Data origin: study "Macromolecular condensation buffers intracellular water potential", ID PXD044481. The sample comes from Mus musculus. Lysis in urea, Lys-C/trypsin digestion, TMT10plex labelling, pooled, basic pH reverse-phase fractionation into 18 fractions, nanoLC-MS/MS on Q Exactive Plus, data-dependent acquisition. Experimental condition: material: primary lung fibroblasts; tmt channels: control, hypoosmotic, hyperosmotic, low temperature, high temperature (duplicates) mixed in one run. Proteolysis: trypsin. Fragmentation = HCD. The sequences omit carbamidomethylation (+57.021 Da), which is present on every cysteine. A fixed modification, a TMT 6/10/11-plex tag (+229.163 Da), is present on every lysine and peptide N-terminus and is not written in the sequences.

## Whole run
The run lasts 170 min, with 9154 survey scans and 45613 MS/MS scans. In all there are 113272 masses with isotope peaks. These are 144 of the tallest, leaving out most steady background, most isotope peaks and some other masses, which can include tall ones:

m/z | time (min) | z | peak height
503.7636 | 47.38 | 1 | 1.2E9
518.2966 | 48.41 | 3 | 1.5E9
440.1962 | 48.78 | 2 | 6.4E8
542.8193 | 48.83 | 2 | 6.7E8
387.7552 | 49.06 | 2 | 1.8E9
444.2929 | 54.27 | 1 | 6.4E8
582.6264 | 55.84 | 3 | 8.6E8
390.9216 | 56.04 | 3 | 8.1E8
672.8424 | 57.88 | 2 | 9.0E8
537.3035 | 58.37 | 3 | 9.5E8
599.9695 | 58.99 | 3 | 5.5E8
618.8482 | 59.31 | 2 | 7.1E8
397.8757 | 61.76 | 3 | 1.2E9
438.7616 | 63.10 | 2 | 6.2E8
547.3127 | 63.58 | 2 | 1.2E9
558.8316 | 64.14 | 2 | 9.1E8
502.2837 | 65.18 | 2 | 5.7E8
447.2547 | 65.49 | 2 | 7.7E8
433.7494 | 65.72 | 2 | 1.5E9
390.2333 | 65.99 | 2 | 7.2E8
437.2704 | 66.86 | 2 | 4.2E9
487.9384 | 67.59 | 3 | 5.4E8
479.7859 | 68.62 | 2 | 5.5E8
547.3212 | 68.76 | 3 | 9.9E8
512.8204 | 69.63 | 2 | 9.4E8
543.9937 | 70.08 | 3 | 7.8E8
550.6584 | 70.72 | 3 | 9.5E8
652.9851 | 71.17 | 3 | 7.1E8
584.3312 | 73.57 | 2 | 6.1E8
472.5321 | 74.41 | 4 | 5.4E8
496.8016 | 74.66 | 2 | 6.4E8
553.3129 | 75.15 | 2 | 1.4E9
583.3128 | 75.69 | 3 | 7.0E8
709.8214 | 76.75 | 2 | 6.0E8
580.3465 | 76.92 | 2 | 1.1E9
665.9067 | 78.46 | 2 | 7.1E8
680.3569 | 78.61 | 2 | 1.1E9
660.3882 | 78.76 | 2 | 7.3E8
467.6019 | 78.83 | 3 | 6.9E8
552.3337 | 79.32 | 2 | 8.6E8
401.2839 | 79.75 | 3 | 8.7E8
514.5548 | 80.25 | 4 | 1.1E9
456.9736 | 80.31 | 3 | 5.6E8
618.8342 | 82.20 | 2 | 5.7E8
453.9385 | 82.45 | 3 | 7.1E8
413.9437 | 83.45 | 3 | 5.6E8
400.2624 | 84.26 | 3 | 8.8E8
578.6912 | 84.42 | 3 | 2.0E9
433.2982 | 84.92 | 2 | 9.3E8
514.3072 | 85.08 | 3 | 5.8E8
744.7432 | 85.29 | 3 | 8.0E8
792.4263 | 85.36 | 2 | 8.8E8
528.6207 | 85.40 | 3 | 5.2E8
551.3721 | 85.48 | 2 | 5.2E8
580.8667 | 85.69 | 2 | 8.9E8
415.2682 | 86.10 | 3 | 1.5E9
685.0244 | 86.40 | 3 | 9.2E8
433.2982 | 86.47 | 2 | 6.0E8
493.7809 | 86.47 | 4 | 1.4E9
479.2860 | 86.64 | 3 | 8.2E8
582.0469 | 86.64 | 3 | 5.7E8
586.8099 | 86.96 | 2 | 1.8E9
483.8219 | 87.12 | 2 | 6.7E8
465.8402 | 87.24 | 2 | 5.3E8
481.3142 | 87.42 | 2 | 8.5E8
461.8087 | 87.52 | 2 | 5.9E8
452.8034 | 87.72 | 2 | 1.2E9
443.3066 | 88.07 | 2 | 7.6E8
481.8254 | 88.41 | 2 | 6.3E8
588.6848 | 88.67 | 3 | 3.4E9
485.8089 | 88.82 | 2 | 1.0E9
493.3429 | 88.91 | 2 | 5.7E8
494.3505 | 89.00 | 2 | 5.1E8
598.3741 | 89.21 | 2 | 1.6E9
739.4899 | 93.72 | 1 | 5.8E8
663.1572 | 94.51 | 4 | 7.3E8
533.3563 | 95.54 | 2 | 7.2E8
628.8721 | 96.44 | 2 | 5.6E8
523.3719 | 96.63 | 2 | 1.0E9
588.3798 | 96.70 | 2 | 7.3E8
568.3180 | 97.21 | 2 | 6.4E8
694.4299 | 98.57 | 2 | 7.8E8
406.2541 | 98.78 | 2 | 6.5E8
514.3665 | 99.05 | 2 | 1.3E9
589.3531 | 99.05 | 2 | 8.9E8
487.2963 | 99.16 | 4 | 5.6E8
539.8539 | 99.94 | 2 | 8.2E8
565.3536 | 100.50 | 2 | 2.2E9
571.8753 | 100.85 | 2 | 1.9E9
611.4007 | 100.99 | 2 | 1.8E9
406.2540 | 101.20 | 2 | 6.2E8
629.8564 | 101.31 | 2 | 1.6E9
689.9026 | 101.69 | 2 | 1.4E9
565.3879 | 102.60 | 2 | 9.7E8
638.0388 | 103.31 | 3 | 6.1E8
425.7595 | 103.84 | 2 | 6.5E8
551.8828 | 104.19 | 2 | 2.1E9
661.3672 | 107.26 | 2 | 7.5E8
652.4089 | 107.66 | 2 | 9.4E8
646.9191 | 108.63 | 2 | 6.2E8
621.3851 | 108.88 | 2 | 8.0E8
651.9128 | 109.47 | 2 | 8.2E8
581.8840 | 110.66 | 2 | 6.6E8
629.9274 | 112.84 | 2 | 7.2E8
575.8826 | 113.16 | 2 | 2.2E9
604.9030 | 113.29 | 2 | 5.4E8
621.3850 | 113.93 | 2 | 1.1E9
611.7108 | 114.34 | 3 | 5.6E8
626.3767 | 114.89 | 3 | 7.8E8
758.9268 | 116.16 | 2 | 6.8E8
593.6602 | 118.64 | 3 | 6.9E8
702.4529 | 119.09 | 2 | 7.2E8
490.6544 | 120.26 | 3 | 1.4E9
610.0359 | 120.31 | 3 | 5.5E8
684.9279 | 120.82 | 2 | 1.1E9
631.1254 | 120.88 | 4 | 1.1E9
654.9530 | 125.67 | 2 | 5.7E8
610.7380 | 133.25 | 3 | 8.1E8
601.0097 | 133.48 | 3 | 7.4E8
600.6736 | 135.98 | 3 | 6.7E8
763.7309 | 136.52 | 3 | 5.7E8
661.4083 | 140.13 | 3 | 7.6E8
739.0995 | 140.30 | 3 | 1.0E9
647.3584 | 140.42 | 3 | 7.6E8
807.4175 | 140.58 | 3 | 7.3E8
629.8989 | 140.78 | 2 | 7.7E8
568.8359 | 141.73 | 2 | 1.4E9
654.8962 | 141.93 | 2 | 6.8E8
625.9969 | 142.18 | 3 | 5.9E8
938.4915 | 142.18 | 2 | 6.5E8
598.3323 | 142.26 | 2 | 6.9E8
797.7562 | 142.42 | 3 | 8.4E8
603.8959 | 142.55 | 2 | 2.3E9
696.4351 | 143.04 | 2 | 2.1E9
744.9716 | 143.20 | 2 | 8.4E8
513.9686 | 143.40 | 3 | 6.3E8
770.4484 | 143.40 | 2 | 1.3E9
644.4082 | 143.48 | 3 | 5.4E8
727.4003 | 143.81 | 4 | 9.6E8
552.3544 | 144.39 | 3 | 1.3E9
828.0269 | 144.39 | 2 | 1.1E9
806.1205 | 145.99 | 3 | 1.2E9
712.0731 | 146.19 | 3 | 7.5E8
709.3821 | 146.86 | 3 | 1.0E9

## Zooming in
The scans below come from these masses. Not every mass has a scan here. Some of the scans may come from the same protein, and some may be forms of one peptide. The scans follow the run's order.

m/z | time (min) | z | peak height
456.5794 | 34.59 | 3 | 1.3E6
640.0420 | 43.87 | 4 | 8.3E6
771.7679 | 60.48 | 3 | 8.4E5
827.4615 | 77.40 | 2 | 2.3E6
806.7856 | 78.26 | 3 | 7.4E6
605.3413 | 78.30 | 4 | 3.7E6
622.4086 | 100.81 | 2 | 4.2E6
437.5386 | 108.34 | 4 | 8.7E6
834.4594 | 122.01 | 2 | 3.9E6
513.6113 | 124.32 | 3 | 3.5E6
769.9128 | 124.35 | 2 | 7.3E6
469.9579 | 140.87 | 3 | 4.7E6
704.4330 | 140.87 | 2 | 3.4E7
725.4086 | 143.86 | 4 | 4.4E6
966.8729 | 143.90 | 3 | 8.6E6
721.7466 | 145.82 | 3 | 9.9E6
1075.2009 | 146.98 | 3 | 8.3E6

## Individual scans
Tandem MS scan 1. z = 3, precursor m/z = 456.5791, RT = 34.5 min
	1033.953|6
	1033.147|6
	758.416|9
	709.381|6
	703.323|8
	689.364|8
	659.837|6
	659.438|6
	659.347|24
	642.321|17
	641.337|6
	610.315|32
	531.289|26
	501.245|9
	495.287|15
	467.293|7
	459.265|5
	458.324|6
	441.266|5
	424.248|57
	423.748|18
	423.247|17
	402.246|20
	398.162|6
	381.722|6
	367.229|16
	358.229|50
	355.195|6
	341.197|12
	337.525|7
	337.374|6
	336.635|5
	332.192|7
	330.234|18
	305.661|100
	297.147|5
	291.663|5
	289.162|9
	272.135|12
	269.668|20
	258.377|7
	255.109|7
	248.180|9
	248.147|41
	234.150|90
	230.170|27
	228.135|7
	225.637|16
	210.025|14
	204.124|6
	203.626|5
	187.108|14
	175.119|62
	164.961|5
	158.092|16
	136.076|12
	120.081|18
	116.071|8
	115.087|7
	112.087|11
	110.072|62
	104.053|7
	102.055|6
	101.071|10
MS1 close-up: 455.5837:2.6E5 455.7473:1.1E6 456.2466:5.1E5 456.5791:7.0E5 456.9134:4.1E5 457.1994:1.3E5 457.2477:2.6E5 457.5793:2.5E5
Annotation: Imm-Q = 101.071 | Imm-E = 102.055 | Imm-H = 110.072 | Imm-R-NH3 = 112.087 | y1-NH3 = 158.092 | y1 = 175.119 | int VQ = 228.135 | whole tag = 230.170 | b2²⁺ = 248.147 | y2-NH3 = 272.135 | y2 = 289.162 | b3-NH3²⁺ = 297.147 | b3²⁺ = 305.661 | a1 = 330.234 | b4²⁺ = 355.195 | b1 = 358.229 | y3 = 402.246 | a2 = 467.293 | b2 = 495.287 | y4 = 531.289 | b3 = 610.315 | y5-H2O = 641.337 | y5-NH3 = 642.321 | y5 = 659.347 | b4 = 709.381 | y6 = 758.416
Candidate: QHDVQELNR - 0.99
Source protein: Ubiquitin carboxyl-terminal hydrolase 40 (Usp40, Q8BWR4)

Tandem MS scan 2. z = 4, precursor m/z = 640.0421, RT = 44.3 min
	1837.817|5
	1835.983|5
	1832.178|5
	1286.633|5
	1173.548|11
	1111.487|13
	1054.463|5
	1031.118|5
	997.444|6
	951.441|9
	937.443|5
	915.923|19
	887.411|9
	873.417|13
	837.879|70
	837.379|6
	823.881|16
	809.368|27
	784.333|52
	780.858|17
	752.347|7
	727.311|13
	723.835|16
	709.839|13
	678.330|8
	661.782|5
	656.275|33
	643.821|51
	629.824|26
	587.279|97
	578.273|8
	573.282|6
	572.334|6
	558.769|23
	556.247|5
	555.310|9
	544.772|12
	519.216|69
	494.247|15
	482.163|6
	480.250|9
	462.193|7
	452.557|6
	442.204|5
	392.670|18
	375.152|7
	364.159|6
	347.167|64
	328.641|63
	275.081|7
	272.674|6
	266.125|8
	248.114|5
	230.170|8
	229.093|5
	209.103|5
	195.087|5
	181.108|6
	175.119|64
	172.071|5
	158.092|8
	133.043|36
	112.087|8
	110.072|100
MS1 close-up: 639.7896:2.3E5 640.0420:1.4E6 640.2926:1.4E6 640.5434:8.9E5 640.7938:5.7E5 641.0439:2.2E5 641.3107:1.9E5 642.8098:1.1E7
Annotation: Imm-H = 110.072 | Imm-R-NH3 = 112.087 | Imm-C(cam) = 133.043 | y1-NH3 = 158.092 | int GGG = 172.071 | y1 = 175.119 | int AH-CO = 181.108 | int HG = 195.087 | int AH = 209.103 | int GGGG = 229.093 | whole tag = 230.170 | int GAH = 266.125 | int CGG = 275.081 | y6²⁺ = 328.641 | y3 = 347.167 | y7²⁺ = 364.159 | y8²⁺ = 392.670 | y9²⁺ = 442.204 | y4 = 462.193 | b7²⁺ = 494.247 | y5 = 519.216 | b3-NH3 = 555.310 | y13²⁺ = 556.247 | b8²⁺ = 558.769 | b3 = 572.334 | b9-H2O²⁺ = 578.273 | b9²⁺ = 587.279 | b10²⁺ = 643.821 | y6 = 656.275 | b11²⁺ = 723.835 | y7 = 727.311 | b12²⁺ = 752.347 | b13²⁺ = 780.858 | y8 = 784.333 | b14²⁺ = 809.368 | b15²⁺ = 837.879 | b16²⁺ = 887.411 | b17²⁺ = 915.923 | b18²⁺ = 951.441 | y11 = 997.444 | y12 = 1054.463 | y13 = 1111.487 | b9 = 1173.548 | b10 = 1286.633
Candidate: GREPASCEGLCGGGGVGAHGDGDR - 0.99
Source protein: Myosin light chain kinase, smooth muscle (Mylk, Q6PDN3)

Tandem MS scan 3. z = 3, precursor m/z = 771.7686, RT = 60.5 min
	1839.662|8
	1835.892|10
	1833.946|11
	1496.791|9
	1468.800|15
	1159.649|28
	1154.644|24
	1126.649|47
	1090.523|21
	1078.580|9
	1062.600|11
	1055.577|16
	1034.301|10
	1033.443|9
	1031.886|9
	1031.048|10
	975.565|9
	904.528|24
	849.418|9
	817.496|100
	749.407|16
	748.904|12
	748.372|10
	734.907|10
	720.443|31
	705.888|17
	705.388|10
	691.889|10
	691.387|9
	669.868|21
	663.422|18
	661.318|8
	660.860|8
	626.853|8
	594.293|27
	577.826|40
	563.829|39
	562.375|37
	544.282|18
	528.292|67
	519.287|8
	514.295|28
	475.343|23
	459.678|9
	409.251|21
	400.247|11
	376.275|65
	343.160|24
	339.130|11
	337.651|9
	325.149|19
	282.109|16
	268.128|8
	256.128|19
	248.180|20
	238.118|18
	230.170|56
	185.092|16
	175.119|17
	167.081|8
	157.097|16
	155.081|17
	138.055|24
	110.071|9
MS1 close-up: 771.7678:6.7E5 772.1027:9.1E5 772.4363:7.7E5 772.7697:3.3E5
Annotation: int GP = 155.081 | int PS-CO = 157.097 | int PS-H2O = 167.081 | int PS = 185.092 | whole tag = 230.170 | int PAS-H2O = 238.118 | int PAS = 256.128 | int PSAS = 343.160 | y1 = 376.275 | y6-H2O²⁺ = 400.247 | y6²⁺ = 409.251 | y2 = 475.343 | b9-H2O²⁺ = 519.287 | b9²⁺ = 528.292 | y3 = 562.375 | b10²⁺ = 577.826 | b12-H2O²⁺ = 660.860 | y4 = 663.422 | b12²⁺ = 669.868 | b13²⁺ = 705.388 | b13²⁺+i = 705.888 | y5 = 720.443 | b14²⁺ = 748.904 | b14²⁺+i = 749.407 | y6 = 817.496 | y7 = 904.528 | y8 = 975.565 | b9 = 1055.577 | y9 = 1062.600 | a10 = 1126.649 | b10 = 1154.644 | y10 = 1159.649 | a14 = 1468.800 | b14 = 1496.791
Candidate: TQGR[Methyl]GGPASVPSASPGTSVK - 0.75
Source protein: Cytoplasmic dynein 1 light intermediate chain 2 (Dync1li2, Q6PDL0), if the peptide is right

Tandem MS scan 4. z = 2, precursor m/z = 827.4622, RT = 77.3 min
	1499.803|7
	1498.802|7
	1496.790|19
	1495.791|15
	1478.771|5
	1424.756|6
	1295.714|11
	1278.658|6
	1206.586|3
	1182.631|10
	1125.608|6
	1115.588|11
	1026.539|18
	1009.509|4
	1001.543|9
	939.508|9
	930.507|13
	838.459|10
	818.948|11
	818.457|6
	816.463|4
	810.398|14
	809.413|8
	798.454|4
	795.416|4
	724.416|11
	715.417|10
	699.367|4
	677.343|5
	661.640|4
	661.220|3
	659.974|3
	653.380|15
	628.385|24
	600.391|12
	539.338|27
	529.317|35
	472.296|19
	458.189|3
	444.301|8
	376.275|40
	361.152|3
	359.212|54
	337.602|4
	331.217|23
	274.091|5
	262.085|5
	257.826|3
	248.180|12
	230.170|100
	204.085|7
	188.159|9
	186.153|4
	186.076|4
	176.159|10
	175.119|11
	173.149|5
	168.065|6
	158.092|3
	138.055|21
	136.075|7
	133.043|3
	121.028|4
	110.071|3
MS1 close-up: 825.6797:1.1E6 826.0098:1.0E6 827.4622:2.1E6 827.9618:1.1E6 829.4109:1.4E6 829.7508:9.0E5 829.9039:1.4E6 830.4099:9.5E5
Annotation: Imm-Y = 136.075 | whole tag = 230.170 | a1 = 331.217 | b1 = 359.212 | y1 = 376.275 | a2 = 444.301 | b2 = 472.296 | b3 = 529.317 | y2 = 539.338 | a4 = 600.391 | b4 = 628.385 | y3 = 653.380 | b5 = 715.417 | y4 = 724.416 | b6-H2O = 798.454 | b6 = 816.463 | parent-H2O²⁺ = 818.457 | parent-NH3²⁺ = 818.948 | y5 = 838.459 | b7 = 930.507 | y6 = 939.508 | b8 = 1001.543 | y7-NH3 = 1009.509 | y7 = 1026.539 | b9 = 1115.588 | y8 = 1125.608 | y9 = 1182.631 | b10 = 1278.658 | y10 = 1295.714
Candidate: ELGVSTNANYK - 0.99
Source protein: Ubiquitin-like domain-containing CTD phosphatase 1 (Ublcp1, Q8BGR9)

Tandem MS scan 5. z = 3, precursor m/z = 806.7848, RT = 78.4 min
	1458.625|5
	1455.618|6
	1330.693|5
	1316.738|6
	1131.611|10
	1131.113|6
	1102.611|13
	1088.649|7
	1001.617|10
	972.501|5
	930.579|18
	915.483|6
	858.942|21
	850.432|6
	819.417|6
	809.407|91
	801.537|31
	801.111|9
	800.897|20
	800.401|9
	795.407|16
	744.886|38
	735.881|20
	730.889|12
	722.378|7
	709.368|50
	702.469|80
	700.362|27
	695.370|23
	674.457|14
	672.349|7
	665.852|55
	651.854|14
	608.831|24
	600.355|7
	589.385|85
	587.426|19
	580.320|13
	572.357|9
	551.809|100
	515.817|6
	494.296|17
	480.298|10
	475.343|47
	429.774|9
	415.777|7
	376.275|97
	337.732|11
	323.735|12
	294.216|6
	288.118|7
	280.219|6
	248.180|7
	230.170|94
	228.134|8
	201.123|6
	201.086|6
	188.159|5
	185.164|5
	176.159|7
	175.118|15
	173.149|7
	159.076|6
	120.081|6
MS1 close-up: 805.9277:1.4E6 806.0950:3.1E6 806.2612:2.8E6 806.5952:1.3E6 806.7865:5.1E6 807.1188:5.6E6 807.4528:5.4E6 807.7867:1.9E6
Annotation: int SA = 159.076 | int AE = 201.086 | int LN = 228.134 | whole tag = 230.170 | int SAE = 288.118 | b1²⁺ = 294.216 | b2²⁺ = 337.732 | y1 = 376.275 | b4²⁺ = 429.774 | y2 = 475.343 | b5²⁺ = 494.296 | b6²⁺ = 551.809 | y3-NH3 = 572.357 | b7²⁺ = 580.320 | b1 = 587.426 | y3 = 589.385 | b8²⁺ = 608.831 | b9²⁺ = 665.852 | b2 = 674.457 | b10-H2O²⁺ = 700.362 | y4 = 702.469 | b10²⁺ = 709.368 | b11-H2O²⁺ = 735.881 | b11²⁺ = 744.886 | b12-H2O²⁺ = 800.401 | b12-NH3²⁺ = 800.897 | parent-NH3³⁺ = 801.111 | y5 = 801.537 | b12²⁺ = 809.407 | b13-NH3²⁺ = 850.432 | b13²⁺ = 858.942 | b14²⁺ = 915.483 | y6 = 930.579 | b15²⁺ = 972.501 | y7 = 1001.617 | y8 = 1088.649 | b6 = 1102.611 | y11 = 1316.738 | b9 = 1330.693
Candidate: KSPSEN[Deamidated]GGNSAEVLNVK - 0.99
Source protein: Myosin light chain kinase, smooth muscle (Mylk, Q6PDN3)

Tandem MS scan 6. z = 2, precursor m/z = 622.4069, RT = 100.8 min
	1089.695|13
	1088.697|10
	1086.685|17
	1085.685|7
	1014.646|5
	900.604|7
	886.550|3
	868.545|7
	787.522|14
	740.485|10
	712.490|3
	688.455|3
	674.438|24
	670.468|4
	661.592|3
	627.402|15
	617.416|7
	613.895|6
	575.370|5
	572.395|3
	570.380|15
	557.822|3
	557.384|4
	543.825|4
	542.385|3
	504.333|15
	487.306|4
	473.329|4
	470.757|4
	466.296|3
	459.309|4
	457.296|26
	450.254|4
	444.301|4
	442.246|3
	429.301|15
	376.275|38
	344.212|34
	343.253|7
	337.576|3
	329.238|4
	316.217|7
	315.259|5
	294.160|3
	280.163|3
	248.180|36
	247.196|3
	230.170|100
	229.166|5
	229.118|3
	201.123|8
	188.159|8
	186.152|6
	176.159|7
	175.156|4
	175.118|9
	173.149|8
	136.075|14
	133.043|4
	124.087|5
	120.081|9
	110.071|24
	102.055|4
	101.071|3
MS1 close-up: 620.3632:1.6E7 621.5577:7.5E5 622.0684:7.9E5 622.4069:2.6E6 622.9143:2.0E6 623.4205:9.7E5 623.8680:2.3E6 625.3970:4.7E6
Annotation: Imm-Q = 101.071 | whole tag = 230.170 | a1 = 316.217 | b1 = 344.212 | y1 = 376.275 | a2 = 429.301 | b2 = 457.296 | y2-NH3 = 487.306 | y2 = 504.333 | a3 = 542.385 | b3 = 570.380 | parent-NH3²⁺ = 613.895 | y3 = 617.416 | b4 = 627.402 | y4 = 674.438 | a5 = 712.490 | b5 = 740.485 | y5 = 787.522 | b6 = 868.545 | y6 = 900.604
Candidate: NLLGLQK - 0.99
Source protein: Sodium-independent sulfate anion transporter (Slc26a11, Q80ZD3)

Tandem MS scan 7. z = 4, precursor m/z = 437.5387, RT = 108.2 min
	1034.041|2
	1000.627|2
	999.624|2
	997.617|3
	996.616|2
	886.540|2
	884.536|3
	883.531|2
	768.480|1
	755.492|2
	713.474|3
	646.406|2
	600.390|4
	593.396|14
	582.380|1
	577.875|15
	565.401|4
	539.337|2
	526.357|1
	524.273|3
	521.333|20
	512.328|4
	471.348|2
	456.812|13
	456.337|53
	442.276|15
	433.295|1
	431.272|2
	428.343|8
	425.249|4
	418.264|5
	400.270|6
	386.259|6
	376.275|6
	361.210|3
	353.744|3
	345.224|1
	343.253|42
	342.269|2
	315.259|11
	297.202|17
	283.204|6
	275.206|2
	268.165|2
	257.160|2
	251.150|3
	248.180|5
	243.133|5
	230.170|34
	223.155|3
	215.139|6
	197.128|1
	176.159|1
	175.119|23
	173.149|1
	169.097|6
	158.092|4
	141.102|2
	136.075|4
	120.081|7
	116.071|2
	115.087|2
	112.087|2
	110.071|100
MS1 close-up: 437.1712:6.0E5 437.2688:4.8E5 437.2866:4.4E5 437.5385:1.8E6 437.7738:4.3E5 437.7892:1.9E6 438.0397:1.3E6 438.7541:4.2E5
Annotation: Imm-H = 110.071 | Imm-R-NH3 = 112.087 | int PA-CO = 141.102 | y1-NH3 = 158.092 | int PA = 169.097 | y1 = 175.119 | int LE-CO = 215.139 | int IH-CO = 223.155 | whole tag = 230.170 | int LE = 243.133 | int IH = 251.150 | y2-NH3 = 257.160 | int PAV = 268.165 | b3²⁺ = 297.202 | a1 = 315.259 | b1 = 343.253 | y3 = 345.224 | b4²⁺ = 353.744 | y5²⁺ = 400.270 | b5²⁺ = 418.264 | y4-NH3 = 425.249 | a2 = 428.343 | y9³⁺ = 431.272 | y4 = 442.276 | b2 = 456.337 | y6²⁺ = 456.812 | int IK = 471.348 | y7-H2O²⁺ = 512.328 | y7²⁺ = 521.333 | int KPA = 526.357 | a3 = 565.401 | y8²⁺ = 577.875 | int EIK-H2O = 582.380 | b3 = 593.396 | int EIK = 600.390 | y9²⁺ = 646.406 | int LEIK = 713.474
Candidate: LIHLEIKPAVR - 0.99
Source protein: Dual specificity mitogen-activated protein kinase kinase 2 (Map2k2, Q63932)

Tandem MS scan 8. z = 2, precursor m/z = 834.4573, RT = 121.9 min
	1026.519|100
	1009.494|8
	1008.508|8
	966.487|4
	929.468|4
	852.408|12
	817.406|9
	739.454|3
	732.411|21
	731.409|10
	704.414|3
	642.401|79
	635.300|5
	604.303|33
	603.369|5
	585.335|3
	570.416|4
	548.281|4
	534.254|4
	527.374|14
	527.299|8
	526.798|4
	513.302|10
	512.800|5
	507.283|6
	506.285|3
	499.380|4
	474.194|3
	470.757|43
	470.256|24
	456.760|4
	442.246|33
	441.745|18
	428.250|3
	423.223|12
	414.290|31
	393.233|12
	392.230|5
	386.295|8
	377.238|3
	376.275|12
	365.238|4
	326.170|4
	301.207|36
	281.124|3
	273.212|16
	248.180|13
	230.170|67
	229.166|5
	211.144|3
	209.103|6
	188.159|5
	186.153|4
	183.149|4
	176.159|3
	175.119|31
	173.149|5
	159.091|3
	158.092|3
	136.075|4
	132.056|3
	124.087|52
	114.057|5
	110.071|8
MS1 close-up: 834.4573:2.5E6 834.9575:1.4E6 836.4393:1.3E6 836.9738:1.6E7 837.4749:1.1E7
Annotation: y1-NH3 = 158.092 | y1 = 175.119 | int PL-CO = 183.149 | int PL = 211.144 | whole tag = 230.170 | a1 = 273.212 | b1 = 301.207 | int LDP = 326.170 | a2 = 386.295 | b2 = 414.290 | int LDPP = 423.223 | y4-NH3 = 474.194 | a3 = 499.380 | b3 = 527.374 | y5 = 604.303 | b4 = 642.401 | b5 = 739.454 | y8 = 929.468 | y9-H2O = 1008.508 | y9-NH3 = 1009.494 | y9 = 1026.519
Candidate: ALLDPPLDLNSDR - 0.99
Source protein: SH3 domain-binding protein 4 (Sh3bp4, Q921I6)

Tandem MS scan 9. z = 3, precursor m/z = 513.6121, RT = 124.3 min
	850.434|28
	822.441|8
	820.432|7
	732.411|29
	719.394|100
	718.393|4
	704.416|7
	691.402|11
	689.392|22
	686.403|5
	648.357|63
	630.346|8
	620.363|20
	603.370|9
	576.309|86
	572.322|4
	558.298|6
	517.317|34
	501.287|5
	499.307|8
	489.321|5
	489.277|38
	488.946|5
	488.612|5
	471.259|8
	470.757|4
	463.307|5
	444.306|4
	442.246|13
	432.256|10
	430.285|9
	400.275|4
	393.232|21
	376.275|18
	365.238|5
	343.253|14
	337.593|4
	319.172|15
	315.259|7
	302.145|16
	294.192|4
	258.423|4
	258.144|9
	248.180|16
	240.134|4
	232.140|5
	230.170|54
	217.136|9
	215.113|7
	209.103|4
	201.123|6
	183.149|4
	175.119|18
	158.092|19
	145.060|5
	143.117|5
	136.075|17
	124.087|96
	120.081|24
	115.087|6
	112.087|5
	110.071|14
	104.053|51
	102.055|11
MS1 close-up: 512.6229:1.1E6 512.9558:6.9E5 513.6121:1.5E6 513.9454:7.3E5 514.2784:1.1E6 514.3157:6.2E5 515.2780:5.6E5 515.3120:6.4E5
Annotation: Imm-M = 104.053 | Imm-R-NH3 = 112.087 | int SG = 145.060 | y1-NH3 = 158.092 | y1 = 175.119 | int IS = 201.123 | y2-NH3 = 215.113 | whole tag = 230.170 | y2 = 232.140 | int ISG-H2O = 240.134 | int ISG = 258.144 | y3-NH3 = 302.145 | a1 = 315.259 | y3 = 319.172 | b1 = 343.253 | b2 = 430.285 | y4 = 432.256 | y5 = 489.277 | a3 = 489.321 | b3-H2O = 499.307 | b3 = 517.317 | y6-H2O = 558.298 | y6 = 576.309 | a4 = 620.363 | b4-H2O = 630.346 | b4 = 648.357 | y7 = 689.392 | a5 = 691.402 | b5 = 719.394 | y8 = 820.432 | a6 = 822.441 | b6 = 850.434
Candidate: LSSMAMISGLSGR - 0.99
Source protein: Myosin light chain kinase, smooth muscle (Mylk, Q6PDN3)

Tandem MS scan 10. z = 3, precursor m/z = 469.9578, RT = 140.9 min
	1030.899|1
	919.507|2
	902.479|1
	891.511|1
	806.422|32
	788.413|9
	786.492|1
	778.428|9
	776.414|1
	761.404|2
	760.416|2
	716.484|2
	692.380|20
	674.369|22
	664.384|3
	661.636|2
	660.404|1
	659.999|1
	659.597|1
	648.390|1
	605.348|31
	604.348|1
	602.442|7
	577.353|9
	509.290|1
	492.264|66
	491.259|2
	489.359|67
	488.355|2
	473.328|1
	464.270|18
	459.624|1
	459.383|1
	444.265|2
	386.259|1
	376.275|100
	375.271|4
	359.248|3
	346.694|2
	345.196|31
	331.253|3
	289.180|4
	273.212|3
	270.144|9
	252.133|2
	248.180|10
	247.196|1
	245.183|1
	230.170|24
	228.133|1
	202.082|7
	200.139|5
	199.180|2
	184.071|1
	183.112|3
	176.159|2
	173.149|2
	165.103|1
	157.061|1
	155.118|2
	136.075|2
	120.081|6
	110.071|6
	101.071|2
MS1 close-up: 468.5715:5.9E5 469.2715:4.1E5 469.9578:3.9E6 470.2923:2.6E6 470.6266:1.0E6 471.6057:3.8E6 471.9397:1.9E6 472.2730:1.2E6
Annotation: Imm-F = 120.081 | int SN-H2O = 184.071 | int NL-CO = 200.139 | int SN = 202.082 | int NL = 228.133 | whole tag = 230.170 | y2²⁺ = 245.183 | b1 = 345.196 | y1-NH3 = 359.248 | y1 = 376.275 | a2 = 464.270 | y2 = 489.359 | b2 = 492.264 | a3 = 577.353 | y3 = 602.442 | b3 = 605.348 | a4 = 664.384 | b4-H2O = 674.369 | b4 = 692.380 | y4 = 716.484 | a5 = 778.428 | y5-NH3 = 786.492 | b5-H2O = 788.413 | b5 = 806.422 | a6 = 891.511 | b6-NH3 = 902.479 | b6 = 919.507
Candidate: DFISNLLK - 0.99
Source protein: Myosin light chain kinase, smooth muscle (Mylk, Q6PDN3)

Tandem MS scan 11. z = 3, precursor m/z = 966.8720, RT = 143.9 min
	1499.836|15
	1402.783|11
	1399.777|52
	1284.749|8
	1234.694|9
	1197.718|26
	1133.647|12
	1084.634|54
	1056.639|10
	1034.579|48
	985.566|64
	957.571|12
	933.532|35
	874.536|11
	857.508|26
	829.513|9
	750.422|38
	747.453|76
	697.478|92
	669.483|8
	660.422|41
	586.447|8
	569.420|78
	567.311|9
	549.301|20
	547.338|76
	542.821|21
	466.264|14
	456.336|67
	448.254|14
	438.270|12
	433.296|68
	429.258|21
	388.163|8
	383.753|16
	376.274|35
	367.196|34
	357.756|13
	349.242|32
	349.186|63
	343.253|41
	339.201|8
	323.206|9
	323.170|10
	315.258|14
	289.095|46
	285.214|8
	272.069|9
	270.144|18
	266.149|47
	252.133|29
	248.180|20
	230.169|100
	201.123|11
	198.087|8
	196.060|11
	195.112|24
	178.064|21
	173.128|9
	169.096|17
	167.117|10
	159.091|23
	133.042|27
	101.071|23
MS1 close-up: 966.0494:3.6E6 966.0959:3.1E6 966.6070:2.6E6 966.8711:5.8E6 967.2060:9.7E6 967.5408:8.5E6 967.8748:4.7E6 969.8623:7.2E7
Annotation: Imm-Q = 101.071 | Imm-C(cam) = 133.042 | Imm-W = 159.091 | int PP-CO = 167.117 | int PA = 169.096 | int IS-CO = 173.128 | int PP = 195.112 | int IS = 201.123 | whole tag = 230.169 | int PAT-H2O = 252.133 | int PPA = 266.149 | int PAT = 270.144 | int QC = 289.095 | a1 = 315.258 | b1 = 343.253 | int PPAT = 367.196 | y1 = 376.274 | int CQV = 388.163 | y2 = 433.296 | b2 = 456.336 | int PPATV = 466.264 | y3 = 547.338 | int PPATVT = 567.311 | b3 = 569.420 | y4 = 660.422 | a4 = 669.483 | b4 = 697.478 | y5 = 747.453 | y12²⁺ = 750.422 | a5 = 829.513 | b5 = 857.508 | y6 = 933.532 | a6 = 957.571 | b6 = 985.566 | y7 = 1034.579 | a7 = 1056.639 | b7 = 1084.634 | y8 = 1133.647 | b8 = 1197.718 | y9 = 1234.694 | b9 = 1284.749 | b10 = 1399.777 | y11 = 1402.783 | y12 = 1499.836
Candidate: LLLQCQVISDPPATVTWSLNGK - 0.99
Source protein: Myosin light chain kinase, smooth muscle (Mylk, Q6PDN3)

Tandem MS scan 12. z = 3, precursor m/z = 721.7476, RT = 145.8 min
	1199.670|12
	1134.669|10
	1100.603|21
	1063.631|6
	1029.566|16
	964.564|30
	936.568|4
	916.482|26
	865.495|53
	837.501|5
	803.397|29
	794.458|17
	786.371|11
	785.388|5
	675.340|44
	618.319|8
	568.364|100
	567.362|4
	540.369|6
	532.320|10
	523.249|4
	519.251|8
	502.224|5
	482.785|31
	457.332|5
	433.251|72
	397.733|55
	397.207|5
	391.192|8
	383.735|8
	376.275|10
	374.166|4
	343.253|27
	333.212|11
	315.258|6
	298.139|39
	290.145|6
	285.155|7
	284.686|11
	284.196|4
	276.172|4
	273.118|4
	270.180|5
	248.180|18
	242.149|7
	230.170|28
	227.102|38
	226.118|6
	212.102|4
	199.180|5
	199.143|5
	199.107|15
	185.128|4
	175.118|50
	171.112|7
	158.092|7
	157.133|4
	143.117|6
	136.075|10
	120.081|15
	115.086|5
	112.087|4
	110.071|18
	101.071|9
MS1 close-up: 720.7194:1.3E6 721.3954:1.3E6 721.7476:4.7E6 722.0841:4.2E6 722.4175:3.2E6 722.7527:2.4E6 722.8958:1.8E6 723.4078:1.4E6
Annotation: Imm-Q = 101.071 | Imm-R-NH3 = 112.087 | int AV-CO = 143.117 | int AL-CO = 157.133 | y1-NH3 = 158.092 | int AV = 171.112 | y1 = 175.118 | int AL = 185.128 | int PE-CO = 199.107 | int VV = 199.143 | int PQ = 226.118 | int PE = 227.102 | whole tag = 230.170 | int LQ = 242.149 | int AVV = 270.180 | y2-NH3 = 273.118 | int VAL = 284.196 | int QGV = 285.155 | y2 = 290.145 | int PEA = 298.139 | a1 = 315.258 | b1 = 343.253 | y3-NH3 = 374.166 | y3 = 391.192 | int PEAV = 397.207 | y4-NH3 = 502.224 | y4 = 519.251 | int PQPEA = 523.249 | a3 = 540.369 | b3 = 568.364 | y5 = 618.319 | y6 = 675.340 | y7-H2O = 785.388 | y7-NH3 = 786.371 | b5 = 794.458 | y7 = 803.397 | a6 = 837.501 | b6 = 865.495 | y8 = 916.482 | a7 = 936.568 | b7 = 964.564 | y9 = 1029.566 | b8 = 1063.631 | y10 = 1100.603 | b9 = 1134.669 | y11 = 1199.670
Candidate: LPQPEAVVALLQGVQTDR - 0.99
Source protein: Protein scribble homolog (Scrib, Q80U72)

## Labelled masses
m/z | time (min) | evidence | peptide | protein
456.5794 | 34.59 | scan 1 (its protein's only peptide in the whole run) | QHDVQELNR | Usp40 (rests on one peptide)
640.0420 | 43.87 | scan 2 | GREPASCEGLCGGGGVGAHGDGDR | Mylk
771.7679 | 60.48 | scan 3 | TQGR[Methyl]GGPASVPSASPGTSVK (uncertain) | Dync1li2, if the peptide is right
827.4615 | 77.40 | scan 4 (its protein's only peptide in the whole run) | ELGVSTNANYK | Ublcp1 (rests on one peptide)
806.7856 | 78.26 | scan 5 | KSPSEN[Deamidated]GGNSAEVLNVK | Mylk
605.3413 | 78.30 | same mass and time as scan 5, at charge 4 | KSPSEN[Deamidated]GGNSAEVLNVK | Mylk
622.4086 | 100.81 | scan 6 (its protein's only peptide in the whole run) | NLLGLQK | Slc26a11 (rests on one peptide)
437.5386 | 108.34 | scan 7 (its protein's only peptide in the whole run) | LIHLEIKPAVR | Map2k2 (rests on one peptide)
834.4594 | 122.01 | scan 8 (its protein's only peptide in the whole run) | ALLDPPLDLNSDR | Sh3bp4 (rests on one peptide)
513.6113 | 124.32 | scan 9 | LSSMAMISGLSGR | Mylk
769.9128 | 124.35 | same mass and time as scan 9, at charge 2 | LSSMAMISGLSGR | Mylk
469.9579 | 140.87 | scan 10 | DFISNLLK | Mylk
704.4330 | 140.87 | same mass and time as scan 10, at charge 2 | DFISNLLK | Mylk
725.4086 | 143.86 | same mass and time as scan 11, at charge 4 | LLLQCQVISDPPATVTWSLNGK | Mylk
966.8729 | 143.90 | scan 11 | LLLQCQVISDPPATVTWSLNGK | Mylk
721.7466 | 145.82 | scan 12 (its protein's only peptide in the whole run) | LPQPEAVVALLQGVQTDR | Scrib (rests on one peptide)
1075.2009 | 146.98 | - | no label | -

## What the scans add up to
- Scans 2, 5, 9, 10 and 11: 5 peptides of Myosin light chain kinase, smooth muscle (Mylk, Q6PDN3). These scans cover residues 810-833, 977-993, 1137-1158, 1716-1723 and 1780-1792 of its 1941 residues.